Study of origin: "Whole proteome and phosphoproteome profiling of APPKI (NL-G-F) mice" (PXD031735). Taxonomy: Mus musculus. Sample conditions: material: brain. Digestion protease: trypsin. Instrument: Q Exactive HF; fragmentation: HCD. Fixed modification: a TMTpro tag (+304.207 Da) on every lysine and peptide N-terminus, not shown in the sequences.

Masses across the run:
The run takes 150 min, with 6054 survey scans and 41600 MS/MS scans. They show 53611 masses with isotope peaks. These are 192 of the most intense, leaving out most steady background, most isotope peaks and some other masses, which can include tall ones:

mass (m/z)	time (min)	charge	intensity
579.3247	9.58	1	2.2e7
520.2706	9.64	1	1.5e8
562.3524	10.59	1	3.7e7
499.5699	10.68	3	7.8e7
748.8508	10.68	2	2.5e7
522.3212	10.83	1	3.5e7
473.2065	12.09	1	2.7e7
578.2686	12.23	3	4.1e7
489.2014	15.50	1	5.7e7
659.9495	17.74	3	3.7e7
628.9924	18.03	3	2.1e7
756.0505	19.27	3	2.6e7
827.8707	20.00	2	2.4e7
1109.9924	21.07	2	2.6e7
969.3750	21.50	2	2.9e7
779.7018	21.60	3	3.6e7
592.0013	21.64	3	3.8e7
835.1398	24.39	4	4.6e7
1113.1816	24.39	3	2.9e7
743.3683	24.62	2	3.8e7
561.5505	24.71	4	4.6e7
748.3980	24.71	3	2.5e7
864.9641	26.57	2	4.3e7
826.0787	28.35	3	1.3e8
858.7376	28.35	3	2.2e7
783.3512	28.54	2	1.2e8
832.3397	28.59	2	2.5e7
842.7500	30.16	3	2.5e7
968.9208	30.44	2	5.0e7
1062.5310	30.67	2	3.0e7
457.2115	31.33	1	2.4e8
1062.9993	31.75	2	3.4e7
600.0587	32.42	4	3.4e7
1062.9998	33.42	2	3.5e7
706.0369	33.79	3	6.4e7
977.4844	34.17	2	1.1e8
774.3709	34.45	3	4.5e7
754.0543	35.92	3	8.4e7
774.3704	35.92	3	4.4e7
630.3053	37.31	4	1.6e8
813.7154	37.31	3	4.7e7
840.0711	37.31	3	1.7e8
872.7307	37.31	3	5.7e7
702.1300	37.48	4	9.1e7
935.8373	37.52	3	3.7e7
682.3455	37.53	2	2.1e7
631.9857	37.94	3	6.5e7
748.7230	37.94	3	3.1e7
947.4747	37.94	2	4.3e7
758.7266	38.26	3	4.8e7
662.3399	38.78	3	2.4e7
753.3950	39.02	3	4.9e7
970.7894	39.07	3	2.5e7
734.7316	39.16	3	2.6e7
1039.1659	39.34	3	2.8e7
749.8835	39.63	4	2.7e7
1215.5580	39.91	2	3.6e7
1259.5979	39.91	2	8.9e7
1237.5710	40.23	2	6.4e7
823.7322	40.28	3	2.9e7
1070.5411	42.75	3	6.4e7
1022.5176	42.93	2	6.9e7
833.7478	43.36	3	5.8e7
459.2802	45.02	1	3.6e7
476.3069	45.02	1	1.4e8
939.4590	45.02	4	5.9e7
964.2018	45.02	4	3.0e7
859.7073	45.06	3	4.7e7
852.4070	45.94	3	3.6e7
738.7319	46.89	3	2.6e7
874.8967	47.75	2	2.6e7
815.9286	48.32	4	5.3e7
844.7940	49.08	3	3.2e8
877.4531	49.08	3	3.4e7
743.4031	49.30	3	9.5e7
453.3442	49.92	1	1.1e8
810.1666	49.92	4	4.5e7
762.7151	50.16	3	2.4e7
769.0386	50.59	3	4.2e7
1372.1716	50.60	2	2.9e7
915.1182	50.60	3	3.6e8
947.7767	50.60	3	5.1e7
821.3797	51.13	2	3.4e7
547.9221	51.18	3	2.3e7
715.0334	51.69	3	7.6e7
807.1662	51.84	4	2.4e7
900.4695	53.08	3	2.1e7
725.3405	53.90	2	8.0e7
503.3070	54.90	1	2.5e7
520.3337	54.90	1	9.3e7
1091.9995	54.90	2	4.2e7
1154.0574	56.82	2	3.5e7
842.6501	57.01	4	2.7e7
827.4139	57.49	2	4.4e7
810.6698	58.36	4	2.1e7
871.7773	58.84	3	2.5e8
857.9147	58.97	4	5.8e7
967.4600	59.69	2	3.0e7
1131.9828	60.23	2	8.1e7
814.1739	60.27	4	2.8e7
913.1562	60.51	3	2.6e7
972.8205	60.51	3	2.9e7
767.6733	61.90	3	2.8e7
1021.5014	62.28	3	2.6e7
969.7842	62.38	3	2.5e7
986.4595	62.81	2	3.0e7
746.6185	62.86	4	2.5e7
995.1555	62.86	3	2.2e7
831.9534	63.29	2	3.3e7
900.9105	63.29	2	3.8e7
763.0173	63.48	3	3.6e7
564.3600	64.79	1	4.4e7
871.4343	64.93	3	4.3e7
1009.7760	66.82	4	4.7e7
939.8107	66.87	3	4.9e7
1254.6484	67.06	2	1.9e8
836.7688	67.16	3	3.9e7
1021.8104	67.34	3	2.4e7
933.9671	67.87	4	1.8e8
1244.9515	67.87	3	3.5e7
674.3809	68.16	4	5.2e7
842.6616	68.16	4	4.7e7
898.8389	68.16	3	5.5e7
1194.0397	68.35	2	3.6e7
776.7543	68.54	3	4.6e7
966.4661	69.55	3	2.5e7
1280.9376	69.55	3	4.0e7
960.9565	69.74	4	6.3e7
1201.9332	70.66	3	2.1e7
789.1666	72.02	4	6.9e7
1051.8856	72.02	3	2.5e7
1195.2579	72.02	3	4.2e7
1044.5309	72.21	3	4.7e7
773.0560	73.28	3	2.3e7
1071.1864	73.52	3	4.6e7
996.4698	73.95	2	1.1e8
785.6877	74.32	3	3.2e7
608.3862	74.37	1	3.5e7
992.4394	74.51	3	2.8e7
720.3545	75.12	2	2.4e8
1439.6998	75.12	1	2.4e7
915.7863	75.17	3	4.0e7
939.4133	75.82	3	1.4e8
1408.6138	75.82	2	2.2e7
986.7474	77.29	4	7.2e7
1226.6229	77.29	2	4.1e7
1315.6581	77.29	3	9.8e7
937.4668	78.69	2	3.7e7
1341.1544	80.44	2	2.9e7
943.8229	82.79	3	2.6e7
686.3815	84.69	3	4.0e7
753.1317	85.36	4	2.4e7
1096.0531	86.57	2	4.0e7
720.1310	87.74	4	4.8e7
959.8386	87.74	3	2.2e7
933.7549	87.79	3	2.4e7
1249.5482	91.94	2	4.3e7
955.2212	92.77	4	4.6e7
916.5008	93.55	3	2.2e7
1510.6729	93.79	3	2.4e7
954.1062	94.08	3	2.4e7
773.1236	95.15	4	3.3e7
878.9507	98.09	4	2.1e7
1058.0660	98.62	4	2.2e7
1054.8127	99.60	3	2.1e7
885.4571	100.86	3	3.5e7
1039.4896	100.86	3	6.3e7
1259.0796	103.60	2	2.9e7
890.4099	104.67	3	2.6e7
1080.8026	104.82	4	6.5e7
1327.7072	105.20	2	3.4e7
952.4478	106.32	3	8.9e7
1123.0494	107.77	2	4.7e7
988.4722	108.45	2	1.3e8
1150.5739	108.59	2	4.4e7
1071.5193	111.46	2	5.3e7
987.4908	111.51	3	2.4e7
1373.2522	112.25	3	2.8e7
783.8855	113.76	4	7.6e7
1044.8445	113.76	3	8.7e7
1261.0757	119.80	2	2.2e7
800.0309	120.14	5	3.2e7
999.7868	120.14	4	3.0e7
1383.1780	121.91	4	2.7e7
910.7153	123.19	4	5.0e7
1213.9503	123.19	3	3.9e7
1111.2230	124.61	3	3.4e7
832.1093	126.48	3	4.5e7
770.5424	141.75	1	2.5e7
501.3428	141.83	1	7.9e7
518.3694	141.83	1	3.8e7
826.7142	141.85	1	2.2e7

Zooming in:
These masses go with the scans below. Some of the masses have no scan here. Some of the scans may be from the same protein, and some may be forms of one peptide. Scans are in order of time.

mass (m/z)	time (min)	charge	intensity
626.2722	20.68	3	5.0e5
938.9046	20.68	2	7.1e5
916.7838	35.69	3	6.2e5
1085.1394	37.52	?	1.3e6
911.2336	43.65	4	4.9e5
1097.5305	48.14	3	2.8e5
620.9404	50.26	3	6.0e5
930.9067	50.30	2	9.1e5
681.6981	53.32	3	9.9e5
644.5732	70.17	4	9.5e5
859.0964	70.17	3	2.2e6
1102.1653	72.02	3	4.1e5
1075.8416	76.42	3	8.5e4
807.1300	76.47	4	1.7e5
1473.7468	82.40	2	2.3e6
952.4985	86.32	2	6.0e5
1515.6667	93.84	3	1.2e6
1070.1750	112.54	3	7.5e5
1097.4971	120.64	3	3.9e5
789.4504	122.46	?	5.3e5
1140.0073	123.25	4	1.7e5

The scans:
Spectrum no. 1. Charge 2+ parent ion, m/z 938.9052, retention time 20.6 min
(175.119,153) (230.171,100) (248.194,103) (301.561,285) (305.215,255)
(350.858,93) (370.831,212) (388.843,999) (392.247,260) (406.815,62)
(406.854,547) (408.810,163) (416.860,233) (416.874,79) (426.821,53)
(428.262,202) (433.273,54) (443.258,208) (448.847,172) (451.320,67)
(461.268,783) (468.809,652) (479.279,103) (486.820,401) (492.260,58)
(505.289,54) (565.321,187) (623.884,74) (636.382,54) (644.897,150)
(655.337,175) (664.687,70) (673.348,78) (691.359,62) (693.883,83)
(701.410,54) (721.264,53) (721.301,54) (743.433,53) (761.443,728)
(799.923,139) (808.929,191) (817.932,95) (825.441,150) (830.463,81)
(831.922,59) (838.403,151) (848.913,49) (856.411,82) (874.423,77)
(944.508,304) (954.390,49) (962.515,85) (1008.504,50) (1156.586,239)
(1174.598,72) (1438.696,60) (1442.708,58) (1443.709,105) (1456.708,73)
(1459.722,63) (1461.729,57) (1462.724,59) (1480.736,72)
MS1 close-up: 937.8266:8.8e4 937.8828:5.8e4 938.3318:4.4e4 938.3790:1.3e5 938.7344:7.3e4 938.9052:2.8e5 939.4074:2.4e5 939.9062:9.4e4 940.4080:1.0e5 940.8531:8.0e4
Best candidate: SS[+79.9663]PDNS[+79.9663]PVHGM[+15.9949]LR
Posterior probability: 90%
Source protein: Calcium-activated potassium channel subunit alpha-1 (Kcnma1, Q08460)
Peak assignments:
mz,ion
175.119,y1
305.215,cleaved tag
392.247,b1
428.262,y4-CH4SO
461.268,b2-H3PO4
492.260,y4
565.321,y5-CH4SO
673.348,b4-H3PO4
761.443,y7-CH4SO
825.441,y7
954.390,b6-H3PO4
1008.504,y9-H3PO4

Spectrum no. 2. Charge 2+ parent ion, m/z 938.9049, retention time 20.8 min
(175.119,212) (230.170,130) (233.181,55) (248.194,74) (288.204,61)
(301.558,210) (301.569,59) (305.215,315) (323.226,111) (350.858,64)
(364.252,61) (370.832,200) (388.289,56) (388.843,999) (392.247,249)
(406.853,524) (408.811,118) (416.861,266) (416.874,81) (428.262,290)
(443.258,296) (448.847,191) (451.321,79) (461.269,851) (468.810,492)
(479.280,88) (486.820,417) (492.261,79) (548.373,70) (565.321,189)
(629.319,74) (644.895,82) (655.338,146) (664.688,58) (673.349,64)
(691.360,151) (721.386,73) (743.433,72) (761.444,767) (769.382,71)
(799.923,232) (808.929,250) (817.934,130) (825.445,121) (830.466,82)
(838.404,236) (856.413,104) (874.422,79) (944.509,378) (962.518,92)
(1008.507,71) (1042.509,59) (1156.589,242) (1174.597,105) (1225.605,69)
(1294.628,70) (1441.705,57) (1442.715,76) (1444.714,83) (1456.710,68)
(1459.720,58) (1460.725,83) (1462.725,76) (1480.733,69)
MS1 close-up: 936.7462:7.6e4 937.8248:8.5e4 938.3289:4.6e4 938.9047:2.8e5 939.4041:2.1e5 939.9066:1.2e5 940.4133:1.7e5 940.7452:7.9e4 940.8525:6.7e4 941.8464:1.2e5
Same precursor as scan 1 and at about the same time. The peaks in common include scan 1's b1, y1, y4 and y7.
Best candidate: SS[+79.9663]PDNS[+79.9663]PVHGM[+15.9949]LR
Posterior probability: 99%
Source protein: Calcium-activated potassium channel subunit alpha-1 (Kcnma1, Q08460)
Peak assignments:
mz,ion
175.119,y1
288.204,y2
305.215,cleaved tag
364.252,a1
392.247,b1
428.262,y4-CH4SO
461.269,b2-H3PO4
492.261,y4
565.321,y5-CH4SO
629.319,y5
673.349,b4-H3PO4
761.444,y7-CH4SO
825.445,y7
1008.507,y9-H3PO4

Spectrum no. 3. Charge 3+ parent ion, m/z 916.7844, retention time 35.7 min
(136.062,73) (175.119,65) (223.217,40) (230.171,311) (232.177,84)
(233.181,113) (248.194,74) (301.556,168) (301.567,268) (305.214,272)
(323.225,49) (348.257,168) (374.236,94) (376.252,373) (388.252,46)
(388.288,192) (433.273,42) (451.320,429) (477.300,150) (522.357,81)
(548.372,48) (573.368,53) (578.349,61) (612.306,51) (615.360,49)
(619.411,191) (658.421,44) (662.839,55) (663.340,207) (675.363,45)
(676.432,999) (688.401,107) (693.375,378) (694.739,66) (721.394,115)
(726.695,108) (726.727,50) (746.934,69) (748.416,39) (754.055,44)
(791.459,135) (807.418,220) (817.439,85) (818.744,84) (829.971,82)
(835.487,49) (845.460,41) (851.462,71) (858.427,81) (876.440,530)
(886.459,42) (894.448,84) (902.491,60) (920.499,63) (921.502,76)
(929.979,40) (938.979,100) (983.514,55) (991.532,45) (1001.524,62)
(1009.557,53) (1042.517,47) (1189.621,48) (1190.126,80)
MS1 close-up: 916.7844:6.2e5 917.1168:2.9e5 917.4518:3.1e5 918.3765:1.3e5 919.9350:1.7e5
Best candidate: ATTDNSPS[+79.9663]S[+79.9663]KAEDGPAK
Posterior probability: 50%
Alternatives: ATTDNS[+79.9663]PSS[+79.9663]KAEDGPAK 40%; ATTDNS[+79.9663]PS[+79.9663]SKAEDGPAK 5%
Source protein: Neuromodulin (Gap43, P06837)
Peak assignments for the first candidate:
mz,ion
305.214,cleaved tag
348.257,a1
376.252,b1
451.320,y1
477.300,b2
522.357,y2
578.349,b3
619.411,y3
658.421,y4-H2O
675.363,b4-H2O
676.432,y4
693.375,b4
746.934,y9-H3PO4 2+
748.416,internal KAED
791.459,y5
807.418,b5
876.440,b6-H2O
894.448,b6
902.491,y6-H2O
920.499,y6
991.532,y7

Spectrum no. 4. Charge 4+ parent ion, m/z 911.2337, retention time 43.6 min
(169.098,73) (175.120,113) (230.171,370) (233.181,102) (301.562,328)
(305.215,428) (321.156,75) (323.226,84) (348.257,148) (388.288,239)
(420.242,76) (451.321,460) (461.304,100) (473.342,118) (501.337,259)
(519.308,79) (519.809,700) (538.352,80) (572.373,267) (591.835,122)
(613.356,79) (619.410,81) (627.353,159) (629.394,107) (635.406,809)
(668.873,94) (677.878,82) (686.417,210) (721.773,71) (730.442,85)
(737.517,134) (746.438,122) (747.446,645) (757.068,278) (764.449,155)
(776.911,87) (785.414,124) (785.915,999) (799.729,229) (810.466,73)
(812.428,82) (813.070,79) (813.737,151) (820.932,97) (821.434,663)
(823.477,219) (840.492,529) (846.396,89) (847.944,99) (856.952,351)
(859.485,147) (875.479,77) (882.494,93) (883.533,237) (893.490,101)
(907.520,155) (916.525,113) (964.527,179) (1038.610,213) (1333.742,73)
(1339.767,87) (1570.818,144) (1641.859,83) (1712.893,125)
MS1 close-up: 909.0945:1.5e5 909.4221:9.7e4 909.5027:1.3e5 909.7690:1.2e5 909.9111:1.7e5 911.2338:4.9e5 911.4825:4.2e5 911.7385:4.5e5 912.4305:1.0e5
Best candidate: KEGDGSATTDAAPATS[+79.9663]PKAEEPSK
Posterior probability: 85%
Alternatives: KEGDGSATTDAAPAT[+79.9663]SPKAEEPSK 10%
Source protein: Neuromodulin (Gap43, P06837)
Peak assignments for the first candidate:
mz,ion
169.098,internal AP
305.215,cleaved tag
451.321,y1
519.809,b4 2+
538.352,y2
591.835,b6 2+
627.353,b7 2+
635.406,y3
668.873,b8-H2O 2+
677.878,b8 2+
730.442,internal PKAE
737.517,b1
746.438,y4-H2O
747.446,y8 2+
764.449,y4
776.911,b10-H2O 2+
785.915,b10 2+
812.428,b11-H2O 2+
821.434,b11 2+
847.944,b12-H2O 2+
856.952,b12 2+
859.485,internal PKAEE
875.479,y5-H2O
893.490,y5
916.525,y12-H3PO4 2+
964.527,y6
1038.610,b4
1570.818,b10
1641.859,b11
1712.893,b12

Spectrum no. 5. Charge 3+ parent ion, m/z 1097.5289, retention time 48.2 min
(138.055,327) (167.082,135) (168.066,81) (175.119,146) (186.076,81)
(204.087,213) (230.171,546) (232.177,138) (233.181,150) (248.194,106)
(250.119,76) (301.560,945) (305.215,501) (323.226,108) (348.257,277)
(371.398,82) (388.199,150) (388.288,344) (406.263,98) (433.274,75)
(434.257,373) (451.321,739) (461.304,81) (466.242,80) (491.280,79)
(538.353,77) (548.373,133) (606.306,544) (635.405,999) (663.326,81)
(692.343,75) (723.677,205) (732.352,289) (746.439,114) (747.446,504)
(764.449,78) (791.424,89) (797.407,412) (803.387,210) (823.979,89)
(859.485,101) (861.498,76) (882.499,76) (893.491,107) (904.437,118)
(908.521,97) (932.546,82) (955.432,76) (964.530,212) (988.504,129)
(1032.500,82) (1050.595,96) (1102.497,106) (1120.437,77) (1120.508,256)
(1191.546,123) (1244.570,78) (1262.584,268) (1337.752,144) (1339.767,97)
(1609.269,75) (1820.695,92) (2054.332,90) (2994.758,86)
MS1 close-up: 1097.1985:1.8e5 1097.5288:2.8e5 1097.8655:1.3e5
Best candidate: EGDGS[+79.9663]ATTDAAPATS[+79.9663]PKAEEPSK picked at isotope +1
Posterior probability: 60%
Alternatives: EGDGS[+79.9663]ATTDAAPAT[+79.9663]SPKAEEPSK picked at isotope +1 15%; EGDGSAT[+79.9663]TDAAPATS[+79.9663]PKAEEPSK picked at isotope +1 10%; EGDGSATT[+79.9663]DAAPATS[+79.9663]PKAEEPSK picked at isotope +1 5%
Source protein: Neuromodulin (Gap43, P06837)
Peak assignments for the first candidate:
mz,ion
305.215,cleaved tag
406.263,a1
434.257,b1
451.321,y1
491.280,b2
538.353,y2
606.306,b3
635.405,y3
663.326,b4
732.352,b5-H3PO4
746.439,y4-H2O
747.446,y8 2+
764.449,y4
803.387,b6-H3PO4
859.485,internal PKAEE
893.491,y5
904.437,b7-H3PO4
964.530,y6
1120.508,b9-H3PO4
1191.546,b10-H3PO4
1262.584,b11-H3PO4

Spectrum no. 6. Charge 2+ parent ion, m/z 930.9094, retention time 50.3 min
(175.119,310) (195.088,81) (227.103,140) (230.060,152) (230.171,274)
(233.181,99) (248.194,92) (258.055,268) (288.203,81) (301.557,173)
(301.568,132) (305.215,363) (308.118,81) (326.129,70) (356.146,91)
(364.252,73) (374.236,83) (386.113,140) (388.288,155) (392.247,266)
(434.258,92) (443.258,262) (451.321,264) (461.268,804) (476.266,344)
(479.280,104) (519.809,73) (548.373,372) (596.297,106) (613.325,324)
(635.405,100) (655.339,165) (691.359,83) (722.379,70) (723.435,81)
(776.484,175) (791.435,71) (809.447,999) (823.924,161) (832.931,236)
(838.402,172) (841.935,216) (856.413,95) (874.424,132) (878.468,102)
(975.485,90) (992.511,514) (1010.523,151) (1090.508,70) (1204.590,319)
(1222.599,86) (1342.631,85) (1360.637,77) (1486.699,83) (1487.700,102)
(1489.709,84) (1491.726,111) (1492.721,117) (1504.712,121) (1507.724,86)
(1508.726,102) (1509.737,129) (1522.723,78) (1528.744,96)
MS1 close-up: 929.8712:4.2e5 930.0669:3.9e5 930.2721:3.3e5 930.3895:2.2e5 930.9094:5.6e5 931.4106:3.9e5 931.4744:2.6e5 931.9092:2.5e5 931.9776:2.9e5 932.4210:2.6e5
Relative to scan 2, this peptide measures about 15.99 Da lighter. Recurring here: scan 2's b1, y1 and y2. Moved by the same mass: scan 2's y4 to 476.266, y5 to 613.325, y7 to 809.447.
Best candidate: SS[+79.9663]PDNS[+79.9663]PVHGMLR
Posterior probability: 98%
Source protein: Calcium-activated potassium channel subunit alpha-1 (Kcnma1, Q08460)
Peak assignments:
mz,ion
175.119,y1
288.203,y2
305.215,cleaved tag
326.129,internal HGM
364.252,a1
392.247,b1
461.268,b2-H3PO4
476.266,y4
596.297,y5-NH3
613.325,y5
809.447,y7
878.468,y8-H3PO4
992.511,y9-H3PO4
1204.590,y11-H3PO4

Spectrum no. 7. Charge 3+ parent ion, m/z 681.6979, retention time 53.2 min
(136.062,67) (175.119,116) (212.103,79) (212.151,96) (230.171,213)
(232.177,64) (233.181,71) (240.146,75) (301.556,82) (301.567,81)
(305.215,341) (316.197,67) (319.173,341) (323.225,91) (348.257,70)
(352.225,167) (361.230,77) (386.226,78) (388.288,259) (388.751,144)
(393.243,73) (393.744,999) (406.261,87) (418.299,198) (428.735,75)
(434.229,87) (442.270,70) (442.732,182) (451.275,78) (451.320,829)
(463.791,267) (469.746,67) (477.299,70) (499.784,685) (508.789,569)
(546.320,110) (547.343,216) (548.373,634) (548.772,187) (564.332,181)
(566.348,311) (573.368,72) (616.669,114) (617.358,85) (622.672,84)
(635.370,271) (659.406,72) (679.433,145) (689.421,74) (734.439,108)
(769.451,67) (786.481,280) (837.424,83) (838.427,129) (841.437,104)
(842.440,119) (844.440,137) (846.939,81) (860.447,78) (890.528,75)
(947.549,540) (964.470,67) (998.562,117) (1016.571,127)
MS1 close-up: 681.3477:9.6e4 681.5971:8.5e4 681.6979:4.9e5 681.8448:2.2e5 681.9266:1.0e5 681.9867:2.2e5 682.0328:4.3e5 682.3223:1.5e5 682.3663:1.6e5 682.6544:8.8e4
Best candidate: LERT[+79.9663]PNGPNIDK picked at isotope +1
Posterior probability: 90%
Peak assignments:
mz,ion
305.215,cleaved tag
352.225,b3 2+
393.744,b4-H3PO4 2+
418.299,b1
442.270,b5-H3PO4 2+
442.732,b4 2+
451.320,y1
547.343,b2
566.348,y2
679.433,y3
786.481,b4-H3PO4
890.528,y5
947.549,y6

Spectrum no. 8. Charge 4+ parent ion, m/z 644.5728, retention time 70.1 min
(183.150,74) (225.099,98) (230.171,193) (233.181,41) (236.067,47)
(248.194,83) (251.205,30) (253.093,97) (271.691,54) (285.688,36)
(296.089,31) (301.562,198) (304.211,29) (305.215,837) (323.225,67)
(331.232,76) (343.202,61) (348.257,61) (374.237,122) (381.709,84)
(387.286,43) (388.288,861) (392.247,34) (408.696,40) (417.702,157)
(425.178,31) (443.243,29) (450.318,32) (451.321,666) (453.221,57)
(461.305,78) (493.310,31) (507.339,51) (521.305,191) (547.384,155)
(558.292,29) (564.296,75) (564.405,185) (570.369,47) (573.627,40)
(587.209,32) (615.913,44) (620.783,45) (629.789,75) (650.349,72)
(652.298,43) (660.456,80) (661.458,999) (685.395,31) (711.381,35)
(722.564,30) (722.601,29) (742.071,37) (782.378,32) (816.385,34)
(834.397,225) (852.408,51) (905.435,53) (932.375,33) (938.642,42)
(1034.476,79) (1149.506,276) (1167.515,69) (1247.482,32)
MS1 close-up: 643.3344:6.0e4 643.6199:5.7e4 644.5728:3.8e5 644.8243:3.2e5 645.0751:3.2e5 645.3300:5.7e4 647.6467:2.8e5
Best candidate: S[+79.9663]FES[+79.9663]DAEDHKPLK
Posterior probability: 99%
Source protein: a variant or close relative of Neuronal cell adhesion molecule (Nrcam, Q810U4)
Peak assignments:
mz,ion
305.215,cleaved tag
331.232,y3 2+
451.321,y1
521.305,b2-H3PO4
547.384,y4 2+
564.405,y2
615.913,y5 2+
650.349,b3-H3PO4
661.458,y3
685.395,internal DHK
932.375,b5-H3PO4
1247.482,b8-H3PO4

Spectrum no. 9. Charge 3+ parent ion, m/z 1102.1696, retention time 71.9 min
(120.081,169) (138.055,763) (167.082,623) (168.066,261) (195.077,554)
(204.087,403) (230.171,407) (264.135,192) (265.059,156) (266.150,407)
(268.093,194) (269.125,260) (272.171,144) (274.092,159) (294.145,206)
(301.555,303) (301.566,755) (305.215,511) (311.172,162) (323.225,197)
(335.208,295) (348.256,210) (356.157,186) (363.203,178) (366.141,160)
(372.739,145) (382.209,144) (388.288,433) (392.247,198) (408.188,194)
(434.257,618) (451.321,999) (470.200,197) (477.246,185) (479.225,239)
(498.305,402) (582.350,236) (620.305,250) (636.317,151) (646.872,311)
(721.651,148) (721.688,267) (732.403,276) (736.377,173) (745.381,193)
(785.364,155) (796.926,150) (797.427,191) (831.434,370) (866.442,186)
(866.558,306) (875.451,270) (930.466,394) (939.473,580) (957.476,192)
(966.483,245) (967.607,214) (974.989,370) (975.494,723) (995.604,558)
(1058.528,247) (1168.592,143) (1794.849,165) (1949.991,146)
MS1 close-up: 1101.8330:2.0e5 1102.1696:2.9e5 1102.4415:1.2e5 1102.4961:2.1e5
Best candidate: EKEPAEGNES[+79.9663]SEAPS[+79.9663]PVNAM[+15.9949]NSFV
Posterior probability: 75%
Alternatives: EKEPAEGNES[+79.9663]SEAPSPVNAM[+15.9949]NS[+79.9663]FV 10%; EKEPAEGNESS[+79.9663]EAPS[+79.9663]PVNAM[+15.9949]NSFV 5%
Source protein: Neuronal cell adhesion molecule (Nrcam, Q810U4)
Peak assignments for the first candidate:
mz,ion
120.081,F immonium
305.215,cleaved tag
311.172,internal PVN
382.209,internal PVNA
434.257,b1
498.305,b3 2+
582.350,b5 2+
620.305,y6-CH4SO
646.872,b6 2+
732.403,b8 2+
796.926,b9 2+
797.427,b9 2+ M+1
831.434,b10-H3PO4 2+
866.558,b2
930.466,y9-CH4SO
939.473,b12-H3PO4 2+
967.607,a3
974.989,b13-H3PO4 2+
975.494,b13-H3PO4 2+ M+1
995.604,b3

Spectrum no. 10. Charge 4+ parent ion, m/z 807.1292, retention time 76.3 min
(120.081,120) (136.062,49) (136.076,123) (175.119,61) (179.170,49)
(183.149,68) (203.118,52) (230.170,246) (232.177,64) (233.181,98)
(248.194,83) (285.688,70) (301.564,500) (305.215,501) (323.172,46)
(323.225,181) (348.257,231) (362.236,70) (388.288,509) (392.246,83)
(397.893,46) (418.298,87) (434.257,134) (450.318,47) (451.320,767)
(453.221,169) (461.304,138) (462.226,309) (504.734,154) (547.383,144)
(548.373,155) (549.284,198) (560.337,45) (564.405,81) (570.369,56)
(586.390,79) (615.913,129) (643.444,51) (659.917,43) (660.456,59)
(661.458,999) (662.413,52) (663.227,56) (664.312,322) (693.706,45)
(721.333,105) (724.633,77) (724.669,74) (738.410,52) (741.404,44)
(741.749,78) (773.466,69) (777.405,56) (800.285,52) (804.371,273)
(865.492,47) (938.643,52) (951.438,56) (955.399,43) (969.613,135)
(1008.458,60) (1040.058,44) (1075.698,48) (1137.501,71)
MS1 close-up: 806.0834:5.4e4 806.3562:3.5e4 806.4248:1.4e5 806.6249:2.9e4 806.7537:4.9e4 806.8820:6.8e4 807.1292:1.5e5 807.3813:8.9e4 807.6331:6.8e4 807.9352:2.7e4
Best candidate: EDDGT[+79.9663]FGEYS[+79.9663]DAEDHKPLK
Posterior probability: 95%
Source protein: Neuronal cell adhesion molecule (Nrcam, Q810U4)
Peak assignments:
mz,ion
120.081,F immonium
136.076,Y immonium
305.215,cleaved tag
434.257,b1
451.320,y1
547.383,y4 2+
549.284,b2
564.405,y2
570.369,internal HK
615.913,y5 2+
643.444,y3-H2O
661.458,y3
664.312,b3
721.333,b4
773.466,y8 2+
804.371,b5-H3PO4
865.492,y10-H3PO4 2+
951.438,b6-H3PO4
1008.458,b7-H3PO4
1040.058,y13-H3PO4 2+
1137.501,b8-H3PO4

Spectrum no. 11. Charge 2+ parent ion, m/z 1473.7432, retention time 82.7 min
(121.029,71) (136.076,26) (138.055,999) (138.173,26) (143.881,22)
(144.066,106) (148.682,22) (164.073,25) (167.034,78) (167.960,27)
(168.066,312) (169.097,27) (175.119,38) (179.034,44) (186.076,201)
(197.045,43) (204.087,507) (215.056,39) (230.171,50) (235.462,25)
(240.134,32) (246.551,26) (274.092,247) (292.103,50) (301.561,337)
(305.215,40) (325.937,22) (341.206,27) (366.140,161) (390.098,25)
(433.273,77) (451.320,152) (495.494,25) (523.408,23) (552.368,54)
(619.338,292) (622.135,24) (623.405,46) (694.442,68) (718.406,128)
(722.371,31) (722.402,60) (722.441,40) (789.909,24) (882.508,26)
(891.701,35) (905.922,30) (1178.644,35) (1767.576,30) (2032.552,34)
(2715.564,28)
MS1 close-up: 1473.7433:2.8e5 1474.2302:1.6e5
Best candidate: QADVPAAVTDAAATT[+79.9663]PAAEDAATK picked at isotope +2
Posterior probability: 40%
Alternatives: QADVPAAVT[+79.9663]DAAATTPAAEDAATK picked at isotope +2 25%; QADVPAAVTDAAAT[+79.9663]TPAAEDAATK picked at isotope +2 20%
Source protein: Neuromodulin (Gap43, P06837)
Peak assignments for the first candidate:
mz,ion
305.215,cleaved tag
433.273,b1
451.320,y1
552.368,y2
619.338,b3
623.405,y3
694.442,y4
718.406,b4

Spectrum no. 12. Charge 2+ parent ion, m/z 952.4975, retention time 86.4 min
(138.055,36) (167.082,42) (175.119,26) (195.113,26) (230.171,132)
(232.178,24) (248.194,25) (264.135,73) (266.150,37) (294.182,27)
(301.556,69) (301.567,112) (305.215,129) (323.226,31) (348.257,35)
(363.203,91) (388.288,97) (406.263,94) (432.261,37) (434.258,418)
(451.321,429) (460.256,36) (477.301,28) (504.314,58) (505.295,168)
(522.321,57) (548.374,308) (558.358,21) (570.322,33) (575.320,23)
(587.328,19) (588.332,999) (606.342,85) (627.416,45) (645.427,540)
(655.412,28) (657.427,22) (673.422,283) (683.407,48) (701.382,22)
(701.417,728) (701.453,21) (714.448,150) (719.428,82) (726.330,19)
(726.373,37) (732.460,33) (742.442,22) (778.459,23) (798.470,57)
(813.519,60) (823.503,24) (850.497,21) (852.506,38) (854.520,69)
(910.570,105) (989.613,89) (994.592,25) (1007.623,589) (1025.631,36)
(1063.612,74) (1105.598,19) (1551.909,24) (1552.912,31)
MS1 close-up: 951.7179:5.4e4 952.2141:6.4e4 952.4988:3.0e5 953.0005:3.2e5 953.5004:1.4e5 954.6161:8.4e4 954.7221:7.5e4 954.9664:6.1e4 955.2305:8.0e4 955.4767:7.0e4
Best candidate: EAT[+79.9663]LPPVS[+79.9663]PPK
Posterior probability: 99%
Source protein: Eukaryotic translation initiation factor 4 gamma 1 (Eif4g1, Q6NZJ6)
Peak assignments:
mz,ion
195.113,internal PP
294.182,internal PPV
305.215,cleaved tag
406.263,a1
434.258,b1
451.321,y1
477.301,a2
504.314,y7-H3PO4 2+
505.295,b2
548.374,y2
588.332,b3-H3PO4
627.416,y3-H2O
645.427,y3
701.417,b4-H3PO4
714.448,y4-H3PO4
798.470,b5-H3PO4
813.519,y5-H3PO4
910.570,y6-H3PO4
994.592,b7-H3PO4
1007.623,y7-H3PO4
1105.598,y7

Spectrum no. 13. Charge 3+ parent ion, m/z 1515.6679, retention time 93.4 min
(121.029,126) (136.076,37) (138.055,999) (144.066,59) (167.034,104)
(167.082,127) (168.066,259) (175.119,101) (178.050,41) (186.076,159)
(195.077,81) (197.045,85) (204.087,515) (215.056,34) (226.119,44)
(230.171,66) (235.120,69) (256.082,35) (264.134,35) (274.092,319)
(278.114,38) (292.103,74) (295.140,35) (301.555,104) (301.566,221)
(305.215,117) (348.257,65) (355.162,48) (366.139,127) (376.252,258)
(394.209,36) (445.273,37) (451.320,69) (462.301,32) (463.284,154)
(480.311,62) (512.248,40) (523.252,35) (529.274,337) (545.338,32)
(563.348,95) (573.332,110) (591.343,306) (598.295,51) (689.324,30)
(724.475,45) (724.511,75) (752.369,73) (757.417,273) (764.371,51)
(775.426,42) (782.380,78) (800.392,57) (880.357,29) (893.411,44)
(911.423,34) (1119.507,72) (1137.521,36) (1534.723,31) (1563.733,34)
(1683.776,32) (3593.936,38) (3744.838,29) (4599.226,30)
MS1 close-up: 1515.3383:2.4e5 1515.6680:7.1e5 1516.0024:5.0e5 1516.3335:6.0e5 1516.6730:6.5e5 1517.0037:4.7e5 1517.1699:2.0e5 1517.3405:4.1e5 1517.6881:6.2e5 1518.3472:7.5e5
Best candidate: no confident match

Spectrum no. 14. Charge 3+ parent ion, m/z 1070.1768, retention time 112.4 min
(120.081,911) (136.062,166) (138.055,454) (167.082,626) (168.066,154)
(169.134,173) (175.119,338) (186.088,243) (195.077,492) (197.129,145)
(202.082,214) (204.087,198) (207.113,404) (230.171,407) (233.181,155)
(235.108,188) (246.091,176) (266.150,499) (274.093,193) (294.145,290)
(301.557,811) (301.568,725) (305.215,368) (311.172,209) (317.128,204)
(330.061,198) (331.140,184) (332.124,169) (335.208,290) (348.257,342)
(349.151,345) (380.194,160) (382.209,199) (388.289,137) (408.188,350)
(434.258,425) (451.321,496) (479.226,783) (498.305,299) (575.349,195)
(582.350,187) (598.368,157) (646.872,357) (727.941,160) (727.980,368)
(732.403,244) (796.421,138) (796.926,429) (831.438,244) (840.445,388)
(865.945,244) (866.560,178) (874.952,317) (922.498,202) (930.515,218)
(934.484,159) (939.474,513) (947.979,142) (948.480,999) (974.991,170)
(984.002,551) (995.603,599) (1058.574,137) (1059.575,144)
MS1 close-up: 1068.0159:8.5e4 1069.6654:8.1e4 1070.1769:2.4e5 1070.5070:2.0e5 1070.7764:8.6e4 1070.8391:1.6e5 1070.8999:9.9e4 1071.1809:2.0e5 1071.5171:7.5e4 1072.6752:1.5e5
Best candidate: EKEPAEGNES[+79.9663]SEAPSPVNAMNSFV
Posterior probability: 30%
Alternatives: EKEPAEGNESS[+79.9663]EAPSPVNAMNSFV 30%; EKEPAEGNESSEAPS[+79.9663]PVNAMNSFV 30%; anything else 10%
Source protein: Neuronal cell adhesion molecule (Nrcam, Q810U4)
Peak assignments for the first candidate:
mz,ion
120.081,F immonium
305.215,cleaved tag
311.172,internal PVN
317.128,internal NAM
331.140,internal NSF-H2O
349.151,internal NSF
382.209,internal PVNA
434.258,b1
498.305,b3 2+
582.350,b5 2+
646.872,b6 2+
732.403,b8 2+
796.926,b9 2+
831.438,b10-H3PO4 2+
866.560,b2
874.952,b11-H3PO4 2+
939.474,b12-H3PO4 2+
974.991,b13-H3PO4 2+
995.603,b3

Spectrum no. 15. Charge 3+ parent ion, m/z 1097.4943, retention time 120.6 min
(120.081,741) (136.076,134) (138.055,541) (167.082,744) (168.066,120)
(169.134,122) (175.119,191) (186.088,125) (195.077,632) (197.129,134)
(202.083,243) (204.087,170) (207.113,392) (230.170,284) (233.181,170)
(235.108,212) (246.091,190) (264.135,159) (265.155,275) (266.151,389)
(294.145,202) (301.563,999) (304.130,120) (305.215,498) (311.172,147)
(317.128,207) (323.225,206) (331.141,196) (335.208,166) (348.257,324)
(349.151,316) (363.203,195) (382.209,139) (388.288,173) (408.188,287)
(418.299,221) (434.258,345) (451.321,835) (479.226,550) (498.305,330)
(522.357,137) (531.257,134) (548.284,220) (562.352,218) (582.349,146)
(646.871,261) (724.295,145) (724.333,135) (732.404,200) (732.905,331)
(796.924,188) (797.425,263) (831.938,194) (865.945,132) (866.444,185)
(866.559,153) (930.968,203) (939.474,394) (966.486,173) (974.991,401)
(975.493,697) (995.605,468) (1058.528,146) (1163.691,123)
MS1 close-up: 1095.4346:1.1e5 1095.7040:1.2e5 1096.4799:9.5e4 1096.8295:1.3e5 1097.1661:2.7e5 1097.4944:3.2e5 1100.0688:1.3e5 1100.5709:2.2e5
Best candidate: EKEPAEGNES[+79.9663]SEAPS[+79.9663]PVNAMNSFV picked at isotope +2
Posterior probability: 35%
Alternatives: EKEPAEGNESS[+79.9663]EAPS[+79.9663]PVNAMNSFV picked at isotope +2 30%; EKEPAEGNES[+79.9663]SEAPSPVNAMNS[+79.9663]FV picked at isotope +2 5%; EKEPAEGNESS[+79.9663]EAPSPVNAMNS[+79.9663]FV picked at isotope +2 5%; anything else 25%
Source protein: Neuronal cell adhesion molecule (Nrcam, Q810U4), if the peptide is right
Peak assignments for the first candidate:
mz,ion
120.081,F immonium
265.155,y2
305.215,cleaved tag
311.172,internal PVN
317.128,internal NAM
331.141,internal NSF-H2O
349.151,internal NSF
382.209,internal PVNA
434.258,b1
498.305,b3 2+
582.349,b5 2+
646.871,b6 2+
732.404,b8 2+
732.905,b8 2+ M+1
796.924,b9 2+
797.425,b9 2+ M+1
866.559,b2
939.474,b12-H3PO4 2+
974.991,b13-H3PO4 2+
975.493,b13-H3PO4 2+ M+1
995.605,b3
1163.691,b5

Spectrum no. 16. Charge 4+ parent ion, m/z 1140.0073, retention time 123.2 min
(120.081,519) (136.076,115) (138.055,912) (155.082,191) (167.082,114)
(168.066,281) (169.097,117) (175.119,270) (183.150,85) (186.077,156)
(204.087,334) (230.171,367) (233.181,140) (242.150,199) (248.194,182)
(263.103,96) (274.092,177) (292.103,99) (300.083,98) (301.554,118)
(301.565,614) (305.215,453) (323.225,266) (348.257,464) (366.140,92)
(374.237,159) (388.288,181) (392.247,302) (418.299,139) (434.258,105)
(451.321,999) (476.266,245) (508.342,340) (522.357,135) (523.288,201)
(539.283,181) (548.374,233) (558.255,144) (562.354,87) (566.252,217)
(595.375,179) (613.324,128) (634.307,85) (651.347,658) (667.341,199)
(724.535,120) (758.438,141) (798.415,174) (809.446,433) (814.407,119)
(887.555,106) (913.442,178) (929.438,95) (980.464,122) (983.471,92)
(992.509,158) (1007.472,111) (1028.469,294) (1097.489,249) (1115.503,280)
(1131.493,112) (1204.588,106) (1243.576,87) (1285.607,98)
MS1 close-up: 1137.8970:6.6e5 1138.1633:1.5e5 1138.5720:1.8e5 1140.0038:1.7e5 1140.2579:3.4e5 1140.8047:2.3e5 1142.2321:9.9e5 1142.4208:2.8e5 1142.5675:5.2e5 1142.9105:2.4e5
Best candidate: SMQFDDSIGVLQANS[+79.9663]QGFT[+79.9663]PPGM[+15.9949]DRSSPDNSPVHGMLR picked at isotope +1
Posterior probability: 90%
Source protein: Calcium-activated potassium channel subunit alpha-1 (Kcnma1, Q08460)
Peak assignments:
mz,ion
120.081,F immonium
175.119,y1
305.215,cleaved tag
392.247,b1
476.266,y4
523.288,b2
613.324,y5
651.347,b3
798.415,b4
809.446,y7
913.442,b5
992.509,y9-H2O
1028.469,b6
1097.489,b7-H2O
1115.503,b7
1204.588,y11-H2O
1285.607,b9

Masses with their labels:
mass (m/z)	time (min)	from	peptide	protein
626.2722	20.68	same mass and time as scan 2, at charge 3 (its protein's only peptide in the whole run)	SS[+79.9663]PDNS[+79.9663]PVHGM[+15.9949]LR	Kcnma1 (rests on one peptide)
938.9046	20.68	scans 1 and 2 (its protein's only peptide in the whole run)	SS[+79.9663]PDNS[+79.9663]PVHGM[+15.9949]LR	Kcnma1 (rests on one peptide)
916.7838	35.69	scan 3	ATTDNSPS[+79.9663]S[+79.9663]KAEDGPAK (site uncertain)	Gap43
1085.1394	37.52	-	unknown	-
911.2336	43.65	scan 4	KEGDGSATTDAAPATS[+79.9663]PKAEEPSK (site uncertain)	Gap43
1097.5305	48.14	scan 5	EGDGS[+79.9663]ATTDAAPATS[+79.9663]PKAEEPSK picked at isotope +1 (site uncertain)	Gap43
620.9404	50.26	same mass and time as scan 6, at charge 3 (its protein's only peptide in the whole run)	SS[+79.9663]PDNS[+79.9663]PVHGMLR	Kcnma1 (rests on one peptide)
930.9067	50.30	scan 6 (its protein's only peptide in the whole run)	SS[+79.9663]PDNS[+79.9663]PVHGMLR	Kcnma1 (rests on one peptide)
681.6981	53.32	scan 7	LERT[+79.9663]PNGPNIDK picked at isotope +1	-
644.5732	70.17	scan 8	S[+79.9663]FES[+79.9663]DAEDHKPLK	a variant or close relative of Nrcam
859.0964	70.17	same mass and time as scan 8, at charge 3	S[+79.9663]FES[+79.9663]DAEDHKPLK	a variant or close relative of Nrcam
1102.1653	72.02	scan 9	EKEPAEGNES[+79.9663]SEAPS[+79.9663]PVNAM[+15.9949]NSFV (site uncertain)	Nrcam
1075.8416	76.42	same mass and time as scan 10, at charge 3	EDDGT[+79.9663]FGEYS[+79.9663]DAEDHKPLK	Nrcam
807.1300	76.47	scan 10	EDDGT[+79.9663]FGEYS[+79.9663]DAEDHKPLK	Nrcam
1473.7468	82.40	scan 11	QADVPAAVTDAAATT[+79.9663]PAAEDAATK picked at isotope +2 (site uncertain)	Gap43
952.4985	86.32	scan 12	EAT[+79.9663]LPPVS[+79.9663]PPK	Eif4g1
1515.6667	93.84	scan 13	unknown	-
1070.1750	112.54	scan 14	EKEPAEGNES[+79.9663]SEAPSPVNAMNSFV (site uncertain)	Nrcam
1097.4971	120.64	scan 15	EKEPAEGNES[+79.9663]SEAPS[+79.9663]PVNAMNSFV picked at isotope +2 (only a guess)	Nrcam, if the peptide is right
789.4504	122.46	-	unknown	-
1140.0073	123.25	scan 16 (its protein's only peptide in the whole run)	SMQFDDSIGVLQANS[+79.9663]QGFT[+79.9663]PPGM[+15.9949]DRSSPDNSPVHGMLR picked at isotope +1	Kcnma1 (rests on one peptide)

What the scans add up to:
- Scans 1, 2, 6 and 16: 2 peptides of Calcium-activated potassium channel subunit alpha-1 (Kcnma1, Q08460). These scans cover residues 898-935 of its 1209 residues.
- Scans 3, 4, 5 and 11: 4 peptides of Neuromodulin (Gap43, P06837). These scans cover residues 81-104, 137-153 and 158-181 of its 227 residues.
- Scans 8, 9, 10 and 14: 3 peptides of Neuronal cell adhesion molecule (Nrcam, Q810U4) or of its close relatives. Scan 15 may belong here too.